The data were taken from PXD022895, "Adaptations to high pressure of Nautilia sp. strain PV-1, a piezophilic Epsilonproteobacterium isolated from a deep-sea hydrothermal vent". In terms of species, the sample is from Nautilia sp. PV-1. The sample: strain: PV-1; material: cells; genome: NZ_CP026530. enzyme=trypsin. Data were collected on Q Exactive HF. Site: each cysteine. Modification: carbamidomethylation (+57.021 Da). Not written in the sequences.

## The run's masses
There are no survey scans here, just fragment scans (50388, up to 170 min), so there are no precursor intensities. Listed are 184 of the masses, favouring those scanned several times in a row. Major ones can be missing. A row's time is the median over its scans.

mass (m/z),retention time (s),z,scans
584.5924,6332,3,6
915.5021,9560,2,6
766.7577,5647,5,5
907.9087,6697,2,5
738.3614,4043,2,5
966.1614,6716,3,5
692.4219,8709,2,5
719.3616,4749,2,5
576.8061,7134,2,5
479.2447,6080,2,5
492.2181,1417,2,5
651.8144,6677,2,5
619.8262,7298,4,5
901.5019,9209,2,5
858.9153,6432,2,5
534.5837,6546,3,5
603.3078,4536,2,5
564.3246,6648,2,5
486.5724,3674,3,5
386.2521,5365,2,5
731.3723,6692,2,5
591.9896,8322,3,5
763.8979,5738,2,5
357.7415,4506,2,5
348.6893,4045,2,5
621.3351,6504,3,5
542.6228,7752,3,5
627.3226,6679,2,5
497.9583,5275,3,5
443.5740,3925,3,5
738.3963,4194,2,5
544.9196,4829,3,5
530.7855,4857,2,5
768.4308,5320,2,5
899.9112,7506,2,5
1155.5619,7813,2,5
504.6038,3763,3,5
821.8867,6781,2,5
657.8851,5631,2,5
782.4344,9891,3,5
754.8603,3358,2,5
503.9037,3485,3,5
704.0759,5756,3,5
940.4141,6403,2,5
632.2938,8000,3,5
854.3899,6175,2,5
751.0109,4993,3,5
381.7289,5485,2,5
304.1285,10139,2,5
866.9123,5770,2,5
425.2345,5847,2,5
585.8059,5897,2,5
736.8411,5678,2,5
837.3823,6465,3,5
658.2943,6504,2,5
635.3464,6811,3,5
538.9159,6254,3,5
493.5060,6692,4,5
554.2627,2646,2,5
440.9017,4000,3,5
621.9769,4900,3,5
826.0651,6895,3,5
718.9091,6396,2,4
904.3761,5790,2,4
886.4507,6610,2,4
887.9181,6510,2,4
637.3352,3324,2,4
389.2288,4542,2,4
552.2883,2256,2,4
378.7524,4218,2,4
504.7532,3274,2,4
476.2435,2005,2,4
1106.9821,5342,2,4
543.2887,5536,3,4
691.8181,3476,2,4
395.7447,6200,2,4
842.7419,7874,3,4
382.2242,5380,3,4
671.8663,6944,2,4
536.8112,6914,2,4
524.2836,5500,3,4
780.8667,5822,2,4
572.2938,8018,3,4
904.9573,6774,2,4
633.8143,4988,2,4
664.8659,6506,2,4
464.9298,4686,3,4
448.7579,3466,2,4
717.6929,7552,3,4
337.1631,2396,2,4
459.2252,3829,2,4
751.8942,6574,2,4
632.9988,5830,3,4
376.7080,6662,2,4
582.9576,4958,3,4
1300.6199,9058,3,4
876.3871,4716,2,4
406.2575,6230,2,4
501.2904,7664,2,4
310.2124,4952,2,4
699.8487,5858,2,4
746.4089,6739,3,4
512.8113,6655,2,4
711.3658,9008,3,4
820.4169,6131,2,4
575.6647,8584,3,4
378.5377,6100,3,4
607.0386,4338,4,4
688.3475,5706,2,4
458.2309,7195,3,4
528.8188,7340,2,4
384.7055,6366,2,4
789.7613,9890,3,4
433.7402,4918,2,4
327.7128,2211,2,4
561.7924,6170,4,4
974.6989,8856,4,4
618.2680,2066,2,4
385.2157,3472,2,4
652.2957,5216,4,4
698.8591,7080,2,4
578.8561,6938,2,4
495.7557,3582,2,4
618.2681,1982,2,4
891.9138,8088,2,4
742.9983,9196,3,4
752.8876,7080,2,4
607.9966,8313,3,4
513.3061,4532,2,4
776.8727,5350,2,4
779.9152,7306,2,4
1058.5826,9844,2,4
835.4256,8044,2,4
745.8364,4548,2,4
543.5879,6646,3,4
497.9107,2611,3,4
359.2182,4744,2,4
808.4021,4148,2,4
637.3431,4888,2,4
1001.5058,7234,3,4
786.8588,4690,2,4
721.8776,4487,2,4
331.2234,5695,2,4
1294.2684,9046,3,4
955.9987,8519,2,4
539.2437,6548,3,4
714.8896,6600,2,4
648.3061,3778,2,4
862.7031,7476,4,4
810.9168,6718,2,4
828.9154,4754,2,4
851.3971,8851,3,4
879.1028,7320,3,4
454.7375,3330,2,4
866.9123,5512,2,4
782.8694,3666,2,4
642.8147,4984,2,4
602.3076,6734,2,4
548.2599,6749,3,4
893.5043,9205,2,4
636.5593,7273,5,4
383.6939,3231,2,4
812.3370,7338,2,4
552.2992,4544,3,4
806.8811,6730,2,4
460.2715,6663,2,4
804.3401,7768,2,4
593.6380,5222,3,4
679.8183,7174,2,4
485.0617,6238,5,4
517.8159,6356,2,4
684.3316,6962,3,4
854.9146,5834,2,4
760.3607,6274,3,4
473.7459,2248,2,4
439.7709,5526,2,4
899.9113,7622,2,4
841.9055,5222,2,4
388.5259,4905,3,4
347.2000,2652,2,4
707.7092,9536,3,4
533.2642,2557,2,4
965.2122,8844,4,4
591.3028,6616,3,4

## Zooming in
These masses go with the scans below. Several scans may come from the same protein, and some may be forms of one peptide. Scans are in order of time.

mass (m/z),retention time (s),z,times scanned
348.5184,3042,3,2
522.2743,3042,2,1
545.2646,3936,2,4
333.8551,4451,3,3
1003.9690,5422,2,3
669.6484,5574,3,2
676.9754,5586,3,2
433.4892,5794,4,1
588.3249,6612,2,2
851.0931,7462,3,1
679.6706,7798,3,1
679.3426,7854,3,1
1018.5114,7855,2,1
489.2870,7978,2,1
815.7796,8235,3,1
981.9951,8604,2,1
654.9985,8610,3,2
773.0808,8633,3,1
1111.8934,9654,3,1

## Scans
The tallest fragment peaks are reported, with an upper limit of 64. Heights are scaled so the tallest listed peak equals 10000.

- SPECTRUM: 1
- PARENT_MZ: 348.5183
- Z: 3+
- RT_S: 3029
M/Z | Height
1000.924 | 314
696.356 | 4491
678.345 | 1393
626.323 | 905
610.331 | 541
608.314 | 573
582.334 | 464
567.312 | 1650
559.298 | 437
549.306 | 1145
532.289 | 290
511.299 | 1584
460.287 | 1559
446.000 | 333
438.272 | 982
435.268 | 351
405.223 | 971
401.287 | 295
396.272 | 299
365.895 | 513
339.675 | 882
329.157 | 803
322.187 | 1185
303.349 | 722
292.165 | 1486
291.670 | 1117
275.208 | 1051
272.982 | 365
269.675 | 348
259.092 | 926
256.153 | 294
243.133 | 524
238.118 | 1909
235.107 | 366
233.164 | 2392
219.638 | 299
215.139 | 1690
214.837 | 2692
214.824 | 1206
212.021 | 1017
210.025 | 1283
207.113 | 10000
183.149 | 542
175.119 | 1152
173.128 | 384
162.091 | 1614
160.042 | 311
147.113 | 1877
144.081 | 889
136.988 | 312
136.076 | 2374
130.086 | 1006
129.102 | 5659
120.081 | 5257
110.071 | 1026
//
Peak assignments: immonium F 120.081; y_1-H2O 129.102; y_1-NH3 130.086; immonium Y 136.076; y_1 147.113; a_2 207.113; internal IE-CO 215.139; y_3^2+ 219.638; b_2 235.107; internal IE 243.133; internal EE 259.092; y_2 275.208; internal YK 292.165; y_5-H2O^2+ 339.675; y_6^2+ 405.223; y_3 438.272; y_4-H2O 549.306; y_4 567.312; y_5-H2O 678.345; y_5 696.356
Proposed peptide: SFIEEYKK
Reliability: 99%

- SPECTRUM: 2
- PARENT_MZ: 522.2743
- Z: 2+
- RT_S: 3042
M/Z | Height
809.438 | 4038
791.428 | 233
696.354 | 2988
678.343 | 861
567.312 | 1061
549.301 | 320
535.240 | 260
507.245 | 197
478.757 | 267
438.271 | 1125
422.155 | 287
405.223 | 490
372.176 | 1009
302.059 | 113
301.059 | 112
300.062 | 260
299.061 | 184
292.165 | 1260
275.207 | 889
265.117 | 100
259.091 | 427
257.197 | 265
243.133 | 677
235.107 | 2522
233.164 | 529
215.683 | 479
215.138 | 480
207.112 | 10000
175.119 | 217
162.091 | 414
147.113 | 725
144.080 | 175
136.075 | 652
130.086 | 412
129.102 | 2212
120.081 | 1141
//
The same neutral mass as scan 1, at another charge and at about the same time. Recurring here: scan 1's b_2, y_1, y_2, y_3, y_4, y_5 and y_6^2+.
Peak assignments: immonium F 120.081; y_1-H2O 129.102; y_1-NH3 130.086; immonium Y 136.075; y_1 147.113; a_2 207.112; internal IE-CO 215.138; b_2 235.107; internal IE 243.133; y_2-H2O 257.197; internal EE 259.091; y_2 275.207; internal YK 292.165; internal IEE 372.176; y_6^2+ 405.223; internal EEY 422.155; y_3 438.271; y_7^2+ 478.757; internal IEEY 535.240; y_4-H2O 549.301; y_4 567.312; y_5-H2O 678.343; y_5 696.354; y_6-H2O 791.428; y_6 809.438
Proposed peptide: SFIEEYKK
Reliability: 99%

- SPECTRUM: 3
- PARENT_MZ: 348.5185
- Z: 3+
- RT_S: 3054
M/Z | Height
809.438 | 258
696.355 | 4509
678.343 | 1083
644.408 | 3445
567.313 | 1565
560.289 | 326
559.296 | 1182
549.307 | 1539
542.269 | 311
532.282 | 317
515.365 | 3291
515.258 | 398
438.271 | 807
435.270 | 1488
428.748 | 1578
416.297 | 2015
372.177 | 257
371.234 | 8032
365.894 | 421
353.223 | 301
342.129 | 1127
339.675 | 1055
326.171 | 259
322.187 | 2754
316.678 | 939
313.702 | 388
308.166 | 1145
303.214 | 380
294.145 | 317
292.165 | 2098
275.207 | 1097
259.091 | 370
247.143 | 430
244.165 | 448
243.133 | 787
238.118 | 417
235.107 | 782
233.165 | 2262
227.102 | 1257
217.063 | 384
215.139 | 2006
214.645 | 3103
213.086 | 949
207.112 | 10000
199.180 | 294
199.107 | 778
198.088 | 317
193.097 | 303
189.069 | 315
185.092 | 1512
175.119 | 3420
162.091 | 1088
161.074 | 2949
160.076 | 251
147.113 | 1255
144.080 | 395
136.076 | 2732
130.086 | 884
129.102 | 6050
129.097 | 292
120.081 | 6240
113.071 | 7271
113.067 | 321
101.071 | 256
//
The same neutral mass as scan 2, at another charge and at about the same time. Shared peaks include scan 2's b_2, y_1, y_2, y_3, y_4, y_5 and y_6.
Peak assignments: immonium F 120.081; y_1-H2O 129.102; y_1-NH3 130.086; immonium Y 136.076; y_1 147.113; a_2 207.112; b_2 235.107; y_2 275.207; y_5-H2O^2+ 339.675; internal IEE 372.177; y_3 438.271; y_4-H2O 549.307; y_4 567.313; y_5-H2O 678.343; y_5 696.355; y_6 809.438
Proposed peptide: SFIEEYKK
Reliability: 99%

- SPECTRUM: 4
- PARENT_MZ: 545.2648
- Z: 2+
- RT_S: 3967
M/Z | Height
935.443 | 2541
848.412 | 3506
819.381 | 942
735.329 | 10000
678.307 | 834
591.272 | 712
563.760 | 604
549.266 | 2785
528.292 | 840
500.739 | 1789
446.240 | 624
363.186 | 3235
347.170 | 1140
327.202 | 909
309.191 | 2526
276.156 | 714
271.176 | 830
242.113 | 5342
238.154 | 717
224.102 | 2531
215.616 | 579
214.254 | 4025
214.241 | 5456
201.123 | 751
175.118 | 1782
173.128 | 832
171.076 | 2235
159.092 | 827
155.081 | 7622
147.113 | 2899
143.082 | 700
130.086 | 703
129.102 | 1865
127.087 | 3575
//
Peak assignments: none made
Proposed peptide: no peptide assigned

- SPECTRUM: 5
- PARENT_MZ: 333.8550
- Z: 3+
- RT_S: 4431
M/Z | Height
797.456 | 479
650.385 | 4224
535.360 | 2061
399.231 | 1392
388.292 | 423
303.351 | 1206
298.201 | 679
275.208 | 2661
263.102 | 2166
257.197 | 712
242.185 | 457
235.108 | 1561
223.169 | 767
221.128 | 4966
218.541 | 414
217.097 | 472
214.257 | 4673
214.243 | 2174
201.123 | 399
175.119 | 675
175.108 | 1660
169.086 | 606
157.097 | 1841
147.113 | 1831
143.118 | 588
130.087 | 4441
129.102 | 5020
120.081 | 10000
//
Peak assignments: none made
Proposed peptide: unidentified

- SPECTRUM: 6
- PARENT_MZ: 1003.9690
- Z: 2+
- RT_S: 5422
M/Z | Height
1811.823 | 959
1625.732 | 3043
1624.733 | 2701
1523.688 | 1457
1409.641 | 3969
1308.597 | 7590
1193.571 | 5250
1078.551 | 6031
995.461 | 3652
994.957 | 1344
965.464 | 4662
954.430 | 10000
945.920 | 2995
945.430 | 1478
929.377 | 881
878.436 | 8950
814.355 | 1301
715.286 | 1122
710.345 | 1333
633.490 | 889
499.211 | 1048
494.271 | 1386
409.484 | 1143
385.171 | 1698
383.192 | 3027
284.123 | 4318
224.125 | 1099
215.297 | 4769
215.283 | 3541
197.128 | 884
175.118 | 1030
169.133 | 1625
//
Peak assignments: a_2 169.133; y_1 175.118; b_2 197.128; internal PGE 284.123; b_4 383.192; internal PGET 385.171; y_4 494.271; internal PGETN 499.211; y_6 710.345; b_8 814.355; y_8 878.436; b_9 929.377; y_18-H2O^2+ 945.430; y_18-NH3^2+ 945.920; y_18^2+ 954.430; y_9 965.464; prec-H2O^2+ 994.957; prec-NH3^2+ 995.461; y_10 1078.551; y_11 1193.571; y_12 1308.597; y_13 1409.641; y_14 1523.688; y_15 1624.733; y_15 isotope 1625.732
Proposed peptide: VPGETNTDDLSPASEAFTR
Reliability: 99%

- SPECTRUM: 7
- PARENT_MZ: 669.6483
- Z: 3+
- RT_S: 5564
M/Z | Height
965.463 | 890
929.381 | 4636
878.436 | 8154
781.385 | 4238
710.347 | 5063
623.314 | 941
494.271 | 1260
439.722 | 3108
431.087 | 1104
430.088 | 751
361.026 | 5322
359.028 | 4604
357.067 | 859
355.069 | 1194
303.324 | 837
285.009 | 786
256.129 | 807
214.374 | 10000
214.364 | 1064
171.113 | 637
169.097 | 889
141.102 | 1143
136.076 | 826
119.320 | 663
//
Same neutral mass as scan 6, in a different charge state, but 2 min later. Recurring here: that scan's b_9, y_4, y_6, y_8 and y_9.
Peak assignments: internal PA-CO 141.102; internal PA 169.097; internal SPA 256.129; y_8^2+ 439.722; y_4 494.271; y_5 623.314; y_6 710.347; y_7 781.385; y_8 878.436; b_9 929.381; y_9 965.463
Proposed peptide: VPGETNTDDLSPASEAFTR
Reliability: 90%

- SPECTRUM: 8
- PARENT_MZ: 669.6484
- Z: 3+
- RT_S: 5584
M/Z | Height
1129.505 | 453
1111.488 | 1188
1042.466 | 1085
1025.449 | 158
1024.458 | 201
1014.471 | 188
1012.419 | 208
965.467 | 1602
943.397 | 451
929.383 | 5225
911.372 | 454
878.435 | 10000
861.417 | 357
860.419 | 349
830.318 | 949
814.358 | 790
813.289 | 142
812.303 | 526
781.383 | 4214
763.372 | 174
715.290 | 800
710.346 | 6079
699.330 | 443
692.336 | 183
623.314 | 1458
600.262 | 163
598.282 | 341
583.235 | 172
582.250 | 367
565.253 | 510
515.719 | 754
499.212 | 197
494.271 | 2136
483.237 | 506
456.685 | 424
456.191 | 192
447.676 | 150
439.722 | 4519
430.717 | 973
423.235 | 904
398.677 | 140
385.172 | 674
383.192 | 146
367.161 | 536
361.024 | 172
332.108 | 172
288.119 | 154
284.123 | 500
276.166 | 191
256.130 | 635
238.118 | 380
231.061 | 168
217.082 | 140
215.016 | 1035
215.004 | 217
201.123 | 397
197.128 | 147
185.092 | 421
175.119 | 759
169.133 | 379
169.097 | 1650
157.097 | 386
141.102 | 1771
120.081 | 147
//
The same neutral mass as scan 6, at another charge, but 3 min later. The peaks in common include that scan's b_4, b_8, b_9, y_1, y_4, y_6, y_8 and y_9.
Peak assignments: immonium F 120.081; internal PA-CO 141.102; internal SP-CO 157.097; internal PA 169.097; a_2 169.133; y_1 175.119; internal SP 185.092; b_2 197.128; internal LS 201.123; internal TD 217.082; internal DD 231.061; internal SPA-H2O 238.118; internal SPA 256.130; y_2 276.166; internal PGE 284.123; internal GET 288.119; internal TDD 332.108; b_4 383.192; internal PGET 385.172; y_3 423.235; y_8-H2O^2+ 430.717; y_8^2+ 439.722; y_9^2+ 483.237; y_4 494.271; internal PGETN 499.212; b_6 598.282; internal PGETNT 600.262; y_5 623.314; y_6-H2O 692.336; b_7 699.330; y_6 710.346; y_7-H2O 763.372; y_7 781.383; b_8 814.358; y_8-H2O 860.419; y_8-NH3 861.417; y_8 878.435; b_9-H2O 911.372; b_9 929.383; y_9 965.467; a_10 1014.471; b_10-H2O 1024.458; b_10-NH3 1025.449; b_10 1042.466; b_11-H2O 1111.488; b_11 1129.505
Proposed peptide: VPGETNTDDLSPASEAFTR
Reliability: 99%

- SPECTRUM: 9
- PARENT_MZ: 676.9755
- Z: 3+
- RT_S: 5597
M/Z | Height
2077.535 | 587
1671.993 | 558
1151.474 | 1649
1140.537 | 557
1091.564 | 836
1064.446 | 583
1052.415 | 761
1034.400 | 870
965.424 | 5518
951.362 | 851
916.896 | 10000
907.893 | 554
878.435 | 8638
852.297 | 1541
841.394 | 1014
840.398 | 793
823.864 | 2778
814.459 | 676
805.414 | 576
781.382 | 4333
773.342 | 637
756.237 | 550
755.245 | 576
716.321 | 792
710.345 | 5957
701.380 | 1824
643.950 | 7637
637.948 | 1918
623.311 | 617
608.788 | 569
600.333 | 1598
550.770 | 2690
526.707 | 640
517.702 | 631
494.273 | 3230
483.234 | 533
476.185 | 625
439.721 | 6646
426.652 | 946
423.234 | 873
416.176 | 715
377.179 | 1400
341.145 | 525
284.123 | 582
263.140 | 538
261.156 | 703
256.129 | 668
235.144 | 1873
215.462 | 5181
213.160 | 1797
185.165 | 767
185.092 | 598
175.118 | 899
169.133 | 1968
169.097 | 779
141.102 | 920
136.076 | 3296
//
Compared with scan 6, this peptide measures about 21.98 Da heavier. The peaks in common include scan 6's y_1, y_4, y_6 and y_8. Shifted by that mass, divided by the ion's charge: that scan's b_9 to 951.362, y_18^2+ to 965.424.
Peak assignments: internal PA-CO 141.102; internal PA 169.097; a_2 169.133; y_1 175.118; internal SP 185.092; internal SPA 256.129; internal PGE 284.123; y_3 423.234; y_8^2+ 439.721; y_9^2+ 483.234; y_4 494.273; y_5 623.311; y_18^3+ 643.950; y_6 710.345; y_13^2+ 716.321; y_14^2+ 773.342; y_7 781.382; y_15^2+ 823.864; y_8 878.435; y_17-H2O^2+ 907.893; y_17^2+ 916.896; b_9 951.362; y_18^2+ 965.424; b_10 1064.446; b_11 1151.474
Proposed peptide: VPGETNTDDLSPASEAFTR with a sodium ion in place of a proton (+21.982 Da); the site is not settled
Reliability: 90%

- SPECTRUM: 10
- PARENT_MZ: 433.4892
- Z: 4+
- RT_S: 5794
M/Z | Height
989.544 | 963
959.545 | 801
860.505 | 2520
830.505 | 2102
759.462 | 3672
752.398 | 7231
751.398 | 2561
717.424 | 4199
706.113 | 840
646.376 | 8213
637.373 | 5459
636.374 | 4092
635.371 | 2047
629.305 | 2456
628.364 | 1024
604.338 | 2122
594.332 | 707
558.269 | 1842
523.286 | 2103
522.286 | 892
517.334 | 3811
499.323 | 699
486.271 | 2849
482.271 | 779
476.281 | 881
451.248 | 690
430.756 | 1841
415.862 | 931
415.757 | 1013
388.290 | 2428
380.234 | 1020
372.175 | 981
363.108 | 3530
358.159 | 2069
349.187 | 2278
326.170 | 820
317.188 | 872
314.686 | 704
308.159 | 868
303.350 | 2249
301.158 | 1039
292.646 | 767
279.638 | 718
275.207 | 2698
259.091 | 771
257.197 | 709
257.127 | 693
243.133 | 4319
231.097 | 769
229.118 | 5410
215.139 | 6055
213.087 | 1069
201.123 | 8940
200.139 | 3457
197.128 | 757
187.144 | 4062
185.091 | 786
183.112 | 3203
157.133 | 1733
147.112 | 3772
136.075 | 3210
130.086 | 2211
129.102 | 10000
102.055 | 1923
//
Peak assignments: immonium E 102.055; y_1-H2O 129.102; y_1-NH3 130.086; y_1 147.112; b_2-NH3 183.112; b_2 200.139; y_2-H2O 257.197; y_2 275.207; b_5^2+ 279.638; y_5-H2O^2+ 314.686; internal IEE 372.175; y_6^2+ 380.234; y_3 388.290; y_7^2+ 430.756; y_8-H2O^2+ 486.271; y_4-H2O 499.323; y_4 517.334; b_5 558.269; y_5-H2O 628.364; b_6 629.305; y_5 646.376; y_6 759.462; y_7 860.505; y_8 989.544
Proposed peptide: AKM[+15.9949]PNALETIEELKK
Reliability: 99%

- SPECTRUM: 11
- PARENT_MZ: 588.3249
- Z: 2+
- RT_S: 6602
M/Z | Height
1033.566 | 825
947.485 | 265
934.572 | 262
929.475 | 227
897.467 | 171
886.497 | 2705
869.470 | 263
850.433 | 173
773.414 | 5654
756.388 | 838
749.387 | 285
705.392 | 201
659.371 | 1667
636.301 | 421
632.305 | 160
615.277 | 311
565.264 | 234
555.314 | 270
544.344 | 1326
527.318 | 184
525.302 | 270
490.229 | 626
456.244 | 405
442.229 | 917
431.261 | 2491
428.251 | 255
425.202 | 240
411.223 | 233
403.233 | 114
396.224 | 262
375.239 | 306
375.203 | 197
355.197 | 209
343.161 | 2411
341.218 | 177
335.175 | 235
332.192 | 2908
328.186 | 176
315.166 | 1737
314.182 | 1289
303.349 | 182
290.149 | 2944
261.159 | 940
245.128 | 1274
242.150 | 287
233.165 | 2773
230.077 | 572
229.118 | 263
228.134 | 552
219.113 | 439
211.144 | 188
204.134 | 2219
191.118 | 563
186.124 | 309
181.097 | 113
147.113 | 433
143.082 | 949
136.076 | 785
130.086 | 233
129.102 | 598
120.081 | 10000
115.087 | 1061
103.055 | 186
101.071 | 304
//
Peak assignments: immonium Q 101.071; a_2 115.087; immonium F 120.081; y_1-H2O 129.102; y_1-NH3 130.086; b_2 143.082; y_1 147.113; y_2-H2O 186.124; internal AF-CO 191.118; y_2 204.134; internal AF 219.113; internal LN 228.134; internal DI 229.118; internal ND 230.077; internal FL-CO 233.165; internal FL 261.159; b_3 290.149; y_3-H2O 314.182; y_3-NH3 315.166; internal DIV 328.186; y_3 332.192; internal IVQ 341.218; internal LND 343.161; internal FLN 375.203; a_4 375.239; b_4 403.233; y_4 431.261; internal NDIV 442.229; internal LNDI 456.244; internal FLND 490.229; y_5-NH3 527.318; y_5 544.344; b_6-NH3 615.277; b_6 632.305; y_6 659.371; y_7-NH3 756.388; y_7 773.414; y_8-NH3 869.470; y_8 886.497; y_9 1033.566
Proposed peptide: AAFLNDIVQGK
Reliability: 99%
Likely interfering peptide: IPSAVGYQPTLATEMGK/3 at m/z 588.31, with b_2 211.144; y_3 335.175; b_6 525.302; y_5 565.264; y_6 636.301; y_7 749.387; y_8 850.433; y_9 947.485

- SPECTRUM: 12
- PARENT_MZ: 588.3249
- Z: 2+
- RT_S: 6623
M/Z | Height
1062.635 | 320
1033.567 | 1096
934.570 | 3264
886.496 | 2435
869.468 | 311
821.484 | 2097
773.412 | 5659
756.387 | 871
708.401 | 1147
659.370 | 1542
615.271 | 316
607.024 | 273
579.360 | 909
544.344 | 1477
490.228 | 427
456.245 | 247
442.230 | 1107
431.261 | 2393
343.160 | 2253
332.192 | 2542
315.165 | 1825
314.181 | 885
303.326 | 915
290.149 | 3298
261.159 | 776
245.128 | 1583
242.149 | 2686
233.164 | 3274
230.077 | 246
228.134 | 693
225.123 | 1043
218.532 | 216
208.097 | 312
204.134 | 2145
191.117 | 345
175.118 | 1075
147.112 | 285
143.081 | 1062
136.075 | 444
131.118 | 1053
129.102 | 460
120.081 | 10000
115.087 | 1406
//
Same precursor as scan 11 and at about the same time. Recurring here: scan 11's y_2, y_3, y_4, y_5, y_6, y_7, y_8 and y_9.
Peak assignments: a_2 115.087; immonium F 120.081; y_1-H2O 129.102; b_2 143.081; y_1 147.112; y_2 204.134; internal LN 228.134; internal ND 230.077; internal FL-CO 233.164; internal FL 261.159; b_3 290.149; y_3-H2O 314.181; y_3-NH3 315.165; y_3 332.192; internal LND 343.160; y_4 431.261; internal NDIV 442.230; internal LNDI 456.245; internal FLND 490.228; y_5 544.344; b_6-NH3 615.271; y_6 659.370; y_7-NH3 756.387; y_7 773.412; y_8-NH3 869.468; y_8 886.496; y_9 1033.567
Proposed peptide: AAFLNDIVQGK
Reliability: 99%

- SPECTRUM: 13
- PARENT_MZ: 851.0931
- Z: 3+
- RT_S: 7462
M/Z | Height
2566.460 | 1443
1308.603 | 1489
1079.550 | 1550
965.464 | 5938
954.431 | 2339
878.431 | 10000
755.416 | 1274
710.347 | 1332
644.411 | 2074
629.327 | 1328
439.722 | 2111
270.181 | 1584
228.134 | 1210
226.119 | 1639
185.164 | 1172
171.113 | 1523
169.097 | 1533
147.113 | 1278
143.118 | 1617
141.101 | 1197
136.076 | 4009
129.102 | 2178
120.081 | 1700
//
Compared with scan 6, this peptide measures about 544.33 Da heavier. Shared peaks include scan 6's y_6, y_8, y_9, y_12 and y_18^2+.
Peak assignments: immonium F 120.081; internal PA-CO 141.101; a_2 143.118; internal PA 169.097; b_2 171.113; b_3 270.181; y_8^2+ 439.722; b_6 644.411; y_6 710.347; y_8 878.431; y_18^2+ 954.431; y_9 965.464; y_12 1308.603
Proposed peptide: AVVFKVPGETNTDDLSPASEAFTR
Reliability: 90%

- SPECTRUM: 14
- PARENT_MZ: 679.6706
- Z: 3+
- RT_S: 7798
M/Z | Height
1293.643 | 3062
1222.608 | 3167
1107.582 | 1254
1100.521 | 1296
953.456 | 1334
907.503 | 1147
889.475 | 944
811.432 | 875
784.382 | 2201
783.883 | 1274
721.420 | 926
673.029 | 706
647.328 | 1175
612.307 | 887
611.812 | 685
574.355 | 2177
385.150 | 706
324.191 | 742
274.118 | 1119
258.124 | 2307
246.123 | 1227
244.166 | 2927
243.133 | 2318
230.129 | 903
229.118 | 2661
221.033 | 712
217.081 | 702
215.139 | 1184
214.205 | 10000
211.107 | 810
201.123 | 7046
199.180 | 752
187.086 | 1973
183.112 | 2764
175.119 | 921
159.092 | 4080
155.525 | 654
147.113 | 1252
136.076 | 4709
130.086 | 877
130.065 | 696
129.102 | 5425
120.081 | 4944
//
Peak assignments: immonium F 120.081; y_1-H2O 129.102; y_1-NH3 130.086; y_1 147.113; immonium W 159.092; a_2 201.123; b_2-H2O 211.107; internal LE-CO 215.139; internal ES 217.081; b_2 229.118; internal WA-CO 230.129; internal LE 243.133; y_2 244.166; internal SW-CO 246.123; internal WA 258.124; internal SW 274.118; b_3-H2O 324.191; y_5 574.355; y_10^2+ 611.812; y_11^2+ 647.328; y_6 721.420; y_13^2+ 783.883; y_13^2+ isotope 784.382; y_7 907.503; y_9 1107.582; y_10 1222.608; y_11 1293.643
Proposed peptide: EVLESWAN[+0.9840]AEWFTTKPK
Reliability: 99%

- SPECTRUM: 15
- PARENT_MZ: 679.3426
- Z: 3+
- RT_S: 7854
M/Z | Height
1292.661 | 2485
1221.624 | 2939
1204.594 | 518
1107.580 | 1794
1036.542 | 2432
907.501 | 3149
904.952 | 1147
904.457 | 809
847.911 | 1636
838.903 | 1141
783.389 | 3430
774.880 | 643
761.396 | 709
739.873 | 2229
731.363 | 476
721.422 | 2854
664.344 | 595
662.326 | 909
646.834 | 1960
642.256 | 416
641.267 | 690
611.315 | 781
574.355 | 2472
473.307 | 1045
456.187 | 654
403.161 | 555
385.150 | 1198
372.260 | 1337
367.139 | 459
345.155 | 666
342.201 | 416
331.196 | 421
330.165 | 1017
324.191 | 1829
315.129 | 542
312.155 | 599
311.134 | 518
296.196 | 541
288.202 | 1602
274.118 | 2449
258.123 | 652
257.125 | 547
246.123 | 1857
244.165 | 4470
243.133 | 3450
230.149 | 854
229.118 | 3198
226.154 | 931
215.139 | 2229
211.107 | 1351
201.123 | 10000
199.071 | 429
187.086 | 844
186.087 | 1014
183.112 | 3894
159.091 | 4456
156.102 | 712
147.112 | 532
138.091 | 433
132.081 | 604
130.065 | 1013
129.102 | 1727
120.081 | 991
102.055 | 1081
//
Compared with scan 14, this peptide measures about 0.98 Da lighter. Recurring here: scan 14's b_2, y_1, y_2, y_5, y_6, y_7 and y_9. Shifted by that mass, divided by the ion's charge: that scan's y_10 to 1221.624, y_10^2+ to 611.315, y_11 to 1292.661, y_11^2+ to 646.834, y_13^2+ to 783.389.
Peak assignments: a_1 102.055; immonium F 120.081; y_1-H2O 129.102; y_1 147.112; immonium W 159.091; internal AN 186.087; a_2 201.123; b_2-H2O 211.107; internal LE-CO 215.139; y_2-H2O 226.154; b_2 229.118; internal TK 230.149; internal LE 243.133; y_2 244.165; internal SW-CO 246.123; internal ANA 257.125; internal WA 258.123; internal SW 274.118; internal LES-H2O 312.155; internal NAE 315.129; b_3-H2O 324.191; internal LES 330.165; internal TTK 331.196; b_3 342.201; internal SWA 345.155; y_3 372.260; internal ESW-H2O 385.150; internal ESW 403.161; y_4 473.307; y_5 574.355; y_10^2+ 611.315; y_11^2+ 646.834; y_6 721.422; y_12-NH3^2+ 731.363; y_12^2+ 739.873; y_13-NH3^2+ 774.880; y_13^2+ 783.389; y_14-H2O^2+ 838.903; y_14^2+ 847.911; y_15^2+ 904.457; y_15^2+ isotope 904.952; y_7 907.501; y_8 1036.542; y_9 1107.580; y_10-NH3 1204.594; y_10 1221.624; y_11 1292.661
Proposed peptide: EVLESWANAEWFTTKPK
Reliability: 99%

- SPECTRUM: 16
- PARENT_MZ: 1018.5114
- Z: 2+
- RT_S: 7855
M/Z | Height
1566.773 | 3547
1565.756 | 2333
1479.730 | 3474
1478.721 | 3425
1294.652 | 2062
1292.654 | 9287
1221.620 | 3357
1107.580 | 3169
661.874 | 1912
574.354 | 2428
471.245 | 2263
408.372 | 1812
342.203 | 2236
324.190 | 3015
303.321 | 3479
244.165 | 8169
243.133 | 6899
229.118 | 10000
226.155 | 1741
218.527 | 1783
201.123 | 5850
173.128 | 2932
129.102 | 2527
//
The same neutral mass as scan 15, at another charge and at about the same time. Recurring here: scan 15's b_2, b_3, y_2, y_5, y_9, y_10 and y_11.
Peak assignments: y_1-H2O 129.102; a_2 201.123; y_2-H2O 226.155; b_2 229.118; internal LE 243.133; y_2 244.165; b_3-H2O 324.190; b_3 342.203; b_4 471.245; y_5 574.354; y_9 1107.580; y_10 1221.620; y_11 1292.654; y_12 1478.721; y_12 isotope 1479.730; y_13 1565.756; y_13 isotope 1566.773
Proposed peptide: EVLESWANAEWFTTKPK
Reliability: 99%

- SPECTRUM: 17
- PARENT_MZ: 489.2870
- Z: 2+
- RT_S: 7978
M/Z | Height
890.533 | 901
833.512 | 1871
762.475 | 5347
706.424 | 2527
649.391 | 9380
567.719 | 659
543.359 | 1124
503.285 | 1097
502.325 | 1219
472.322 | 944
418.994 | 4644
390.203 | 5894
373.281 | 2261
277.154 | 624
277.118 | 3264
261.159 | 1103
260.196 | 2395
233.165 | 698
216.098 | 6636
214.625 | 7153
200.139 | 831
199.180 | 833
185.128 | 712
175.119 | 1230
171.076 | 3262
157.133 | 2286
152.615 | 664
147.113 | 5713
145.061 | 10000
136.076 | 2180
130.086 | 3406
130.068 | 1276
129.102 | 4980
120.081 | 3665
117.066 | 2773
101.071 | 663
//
Peak assignments: a_2 117.066; immonium F 120.081; y_1-H2O 129.102; y_1-NH3 130.086; b_2 145.061; y_1 147.113; internal AL-CO 157.133; internal AL 185.128; b_3 216.098; internal LF-CO 233.165; y_2 260.196; internal LF 261.159; internal FE 277.118; y_3 373.281; internal LFE 390.203; y_4 502.325; internal LFEL 503.285; y_5 649.391; y_6 762.475; y_7 833.512; y_8 890.533
Proposed peptide: SGALFELLK
Reliability: 99%

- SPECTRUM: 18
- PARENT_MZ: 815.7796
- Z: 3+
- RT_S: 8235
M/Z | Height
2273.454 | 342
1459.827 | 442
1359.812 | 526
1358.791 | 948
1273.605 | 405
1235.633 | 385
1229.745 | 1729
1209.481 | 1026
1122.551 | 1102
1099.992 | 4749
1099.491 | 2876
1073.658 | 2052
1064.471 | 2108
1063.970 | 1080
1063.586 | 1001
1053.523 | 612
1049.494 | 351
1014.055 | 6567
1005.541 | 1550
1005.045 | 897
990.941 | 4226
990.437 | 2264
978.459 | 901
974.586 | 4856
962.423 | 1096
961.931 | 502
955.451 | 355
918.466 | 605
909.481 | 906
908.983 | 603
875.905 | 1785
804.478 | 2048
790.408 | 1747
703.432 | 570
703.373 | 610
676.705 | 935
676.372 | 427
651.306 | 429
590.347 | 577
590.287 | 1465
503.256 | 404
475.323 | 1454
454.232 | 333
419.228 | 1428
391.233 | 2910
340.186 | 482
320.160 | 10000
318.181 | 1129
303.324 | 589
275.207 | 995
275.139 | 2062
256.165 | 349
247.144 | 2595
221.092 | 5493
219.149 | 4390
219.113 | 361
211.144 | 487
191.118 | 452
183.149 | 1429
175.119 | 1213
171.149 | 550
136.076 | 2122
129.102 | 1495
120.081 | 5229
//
Peak assignments: none made
Proposed peptide: none found

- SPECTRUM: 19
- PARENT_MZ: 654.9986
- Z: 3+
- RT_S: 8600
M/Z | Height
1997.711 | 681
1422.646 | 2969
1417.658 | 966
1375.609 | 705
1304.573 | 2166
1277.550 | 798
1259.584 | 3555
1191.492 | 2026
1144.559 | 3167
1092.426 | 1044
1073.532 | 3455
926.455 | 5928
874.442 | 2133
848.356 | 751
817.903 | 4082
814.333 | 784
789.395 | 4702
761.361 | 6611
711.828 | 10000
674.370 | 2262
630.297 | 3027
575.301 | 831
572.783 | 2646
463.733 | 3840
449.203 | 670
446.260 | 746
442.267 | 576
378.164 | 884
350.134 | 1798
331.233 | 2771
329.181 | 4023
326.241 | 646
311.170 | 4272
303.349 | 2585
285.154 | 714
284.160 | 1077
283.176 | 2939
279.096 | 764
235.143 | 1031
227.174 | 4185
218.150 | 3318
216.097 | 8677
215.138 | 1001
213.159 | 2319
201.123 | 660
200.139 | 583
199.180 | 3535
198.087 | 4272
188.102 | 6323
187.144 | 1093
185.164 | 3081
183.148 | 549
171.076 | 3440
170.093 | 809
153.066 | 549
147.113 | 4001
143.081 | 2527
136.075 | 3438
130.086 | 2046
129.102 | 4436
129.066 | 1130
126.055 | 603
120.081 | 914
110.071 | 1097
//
Peak assignments: immonium H 110.071; immonium F 120.081; y_1-H2O 129.102; y_1-NH3 130.086; immonium Y 136.075; y_1 147.113; internal LV-CO 185.164; internal TL-CO 187.144; a_2 188.102; b_2-H2O 198.087; internal LL-CO 199.180; y_2-H2O 200.139; y_2-NH3 201.123; internal LV 213.159; internal TL 215.138; b_2 216.097; y_2 218.150; internal LL 227.174; internal YD 279.096; b_3-H2O 311.170; internal LLV 326.241; b_3 329.181; y_3 331.233; internal YDA 350.134; internal VYD 378.164; b_4 442.267; y_4 446.260; internal VYDA 449.203; y_8^2+ 463.733; y_10^2+ 572.783; y_5 575.301; y_11^2+ 630.297; y_6 674.370; y_12^2+ 711.828; y_13^2+ 761.361; y_7 789.395; y_14^2+ 817.903; y_15^2+ 874.442; y_8 926.455; y_9 1073.532; y_10 1144.559; y_11 1259.584; y_12 1422.646
Proposed peptide: NTLLVYDAFHDVEDLAK
Reliability: 99%

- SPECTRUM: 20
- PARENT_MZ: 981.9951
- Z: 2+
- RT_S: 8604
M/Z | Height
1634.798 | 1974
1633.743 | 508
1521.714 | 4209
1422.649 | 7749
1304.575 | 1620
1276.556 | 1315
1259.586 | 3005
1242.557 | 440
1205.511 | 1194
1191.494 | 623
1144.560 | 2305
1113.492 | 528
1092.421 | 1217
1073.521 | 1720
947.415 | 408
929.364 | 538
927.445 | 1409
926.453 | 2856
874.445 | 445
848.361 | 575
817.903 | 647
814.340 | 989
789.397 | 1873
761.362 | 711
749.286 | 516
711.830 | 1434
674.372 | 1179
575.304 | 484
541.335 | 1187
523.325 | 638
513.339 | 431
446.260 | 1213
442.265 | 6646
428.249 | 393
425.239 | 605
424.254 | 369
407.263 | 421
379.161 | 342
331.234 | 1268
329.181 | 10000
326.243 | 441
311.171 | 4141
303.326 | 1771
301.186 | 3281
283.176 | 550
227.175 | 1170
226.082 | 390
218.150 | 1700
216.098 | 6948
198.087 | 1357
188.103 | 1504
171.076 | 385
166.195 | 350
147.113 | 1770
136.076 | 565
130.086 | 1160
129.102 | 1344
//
Same neutral mass as scan 19, in a different charge state and at about the same time. Shared peaks include that scan's y_9, y_10, y_11, y_12, y_12^2+, y_13^2+, y_14^2+ and y_15^2+.
Peak assignments: y_1-H2O 129.102; y_1-NH3 130.086; immonium Y 136.076; y_1 147.113; a_2 188.103; b_2-H2O 198.087; b_2 216.098; y_2 218.150; internal LL 227.175; a_3 301.186; b_3-H2O 311.171; internal LLV 326.243; b_3 329.181; y_3 331.234; b_4-H2O 424.254; b_4-NH3 425.239; y_4-H2O 428.249; b_4 442.265; y_4 446.260; a_5 513.339; b_5-H2O 523.325; b_5 541.335; y_5 575.304; y_6 674.372; y_12^2+ 711.830; y_13^2+ 761.362; y_7 789.397; y_14^2+ 817.903; y_15^2+ 874.445; y_8 926.453; y_9 1073.521; y_10 1144.560; y_11-NH3 1242.557; y_11 1259.586; y_12 1422.649; y_13 1521.714; y_14 1634.798
Proposed peptide: NTLLVYDAFHDVEDLAK
Reliability: 99%

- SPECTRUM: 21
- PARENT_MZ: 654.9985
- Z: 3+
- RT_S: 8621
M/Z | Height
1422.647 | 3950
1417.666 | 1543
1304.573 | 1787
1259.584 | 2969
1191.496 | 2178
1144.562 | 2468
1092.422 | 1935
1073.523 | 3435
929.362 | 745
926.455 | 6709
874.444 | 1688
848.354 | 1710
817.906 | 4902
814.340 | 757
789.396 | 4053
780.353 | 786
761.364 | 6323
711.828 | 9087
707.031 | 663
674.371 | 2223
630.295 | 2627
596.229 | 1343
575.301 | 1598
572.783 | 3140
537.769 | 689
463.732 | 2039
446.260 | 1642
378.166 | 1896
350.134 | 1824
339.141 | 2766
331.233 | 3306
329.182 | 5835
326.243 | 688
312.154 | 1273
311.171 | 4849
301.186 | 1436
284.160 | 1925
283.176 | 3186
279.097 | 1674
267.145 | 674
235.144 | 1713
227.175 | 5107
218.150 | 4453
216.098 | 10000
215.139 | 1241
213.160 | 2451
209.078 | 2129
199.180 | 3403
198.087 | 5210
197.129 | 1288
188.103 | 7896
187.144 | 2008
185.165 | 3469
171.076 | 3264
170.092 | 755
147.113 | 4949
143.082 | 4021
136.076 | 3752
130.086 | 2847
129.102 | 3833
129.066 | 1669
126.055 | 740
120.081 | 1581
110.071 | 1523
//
The same precursor as scan 19 and at about the same time. The peaks in common include that scan's y_10^2+, y_11, y_11^2+, y_12, y_12^2+, y_13^2+, y_14^2+ and y_15^2+.
Peak assignments: immonium H 110.071; immonium F 120.081; y_1-H2O 129.102; y_1-NH3 130.086; immonium Y 136.076; y_1 147.113; internal LV-CO 185.165; internal TL-CO 187.144; a_2 188.103; internal TL-H2O 197.129; b_2-H2O 198.087; internal LL-CO 199.180; internal LV 213.160; internal TL 215.139; b_2 216.098; y_2 218.150; internal LL 227.175; internal YD 279.097; a_3 301.186; b_3-H2O 311.171; b_3-NH3 312.154; internal LLV 326.243; b_3 329.182; y_3 331.233; internal YDA 350.134; internal VYD 378.166; y_4 446.260; y_8^2+ 463.732; y_10^2+ 572.783; y_5 575.301; y_11^2+ 630.295; y_6 674.371; y_12^2+ 711.828; y_13^2+ 761.364; y_7 789.396; y_14^2+ 817.906; y_15^2+ 874.444; y_8 926.455; y_9 1073.523; y_10 1144.562; y_11 1259.584; y_12 1422.647
Proposed peptide: NTLLVYDAFHDVEDLAK
Reliability: 99%

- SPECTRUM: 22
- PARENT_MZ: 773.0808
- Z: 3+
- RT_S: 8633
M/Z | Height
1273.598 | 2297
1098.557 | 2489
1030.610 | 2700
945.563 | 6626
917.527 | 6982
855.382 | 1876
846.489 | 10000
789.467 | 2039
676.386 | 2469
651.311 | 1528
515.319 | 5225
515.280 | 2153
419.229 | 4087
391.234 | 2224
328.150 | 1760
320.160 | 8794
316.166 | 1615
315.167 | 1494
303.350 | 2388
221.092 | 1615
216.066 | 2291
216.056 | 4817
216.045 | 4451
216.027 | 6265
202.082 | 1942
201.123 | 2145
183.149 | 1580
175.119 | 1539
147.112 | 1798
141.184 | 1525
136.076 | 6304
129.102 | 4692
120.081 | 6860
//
Peak assignments: none made
Proposed peptide: unknown

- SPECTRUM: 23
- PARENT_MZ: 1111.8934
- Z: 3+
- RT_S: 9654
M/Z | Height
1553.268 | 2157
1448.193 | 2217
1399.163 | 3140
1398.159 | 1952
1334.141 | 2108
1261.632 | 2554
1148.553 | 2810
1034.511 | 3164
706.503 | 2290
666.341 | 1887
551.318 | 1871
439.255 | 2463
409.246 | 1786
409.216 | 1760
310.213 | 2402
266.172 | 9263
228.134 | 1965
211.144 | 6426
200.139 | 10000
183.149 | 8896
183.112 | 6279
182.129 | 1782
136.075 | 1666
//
Peak assignments: immonium Y 136.075; b_2-NH3 211.144; internal VPI 310.213; y_3 409.246; internal PIVE 439.255; y_5 551.318; y_6 666.341; y_10 1034.511; y_11 1148.553; y_12 1261.632; y_23^2+ 1334.141; y_25^2+ 1448.193; y_27^2+ 1553.268
Proposed peptide: KVPIVEEEYLMDLFLN[+0.9840]HINPGVDDAAYVK picked at isotope +1
Reliability: 80%
Not ruled out: KVPIVEEEYLMDLFLNHINPGVDDAAYVK picked at isotope +2 [5%]

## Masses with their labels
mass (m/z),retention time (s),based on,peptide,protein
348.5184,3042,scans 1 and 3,SFIEEYKK,acnB
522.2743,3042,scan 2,SFIEEYKK,acnB
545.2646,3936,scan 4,unassigned,-
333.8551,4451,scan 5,unassigned,-
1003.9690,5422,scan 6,VPGETNTDDLSPASEAFTR,acnB
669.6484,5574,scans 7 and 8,VPGETNTDDLSPASEAFTR,acnB
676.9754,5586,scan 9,VPGETNTDDLSPASEAFTR + a sodium ion in place of a proton (+21.982 Da) (site open),acnB
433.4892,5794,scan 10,AKM[+15.9949]PNALETIEELKK,acnB
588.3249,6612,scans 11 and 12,AAFLNDIVQGK,acnB
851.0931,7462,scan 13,AVVFKVPGETNTDDLSPASEAFTR,acnB
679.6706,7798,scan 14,EVLESWAN[+0.9840]AEWFTTKPK,acnB
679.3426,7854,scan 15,EVLESWANAEWFTTKPK,acnB
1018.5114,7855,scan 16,EVLESWANAEWFTTKPK,acnB
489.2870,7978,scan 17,SGALFELLK,Bifunctional chorismate mutase/prephenate dehydratase (B9LA42)
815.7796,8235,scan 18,unassigned,-
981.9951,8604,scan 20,NTLLVYDAFHDVEDLAK,acnB
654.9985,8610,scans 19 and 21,NTLLVYDAFHDVEDLAK,acnB
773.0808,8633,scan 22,unassigned,-
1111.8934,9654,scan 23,KVPIVEEEYLMDLFLN[+0.9840]HINPGVDDAAYVK picked at isotope +1 (uncertain),acnB

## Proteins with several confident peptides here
- Scans 1, 2, 3, 6, 7, 8, 9, 10, 11, 12, 13, 14, 15, 16, 19, 20, 21 and 23: 8 peptides of Aconitate hydratase B (acnB, B9L6J0, Nautilia profundicola). These scans cover residues 2-9, 38-77, 125-141, 149-165, 172-195 and 208-222 of its 864 residues.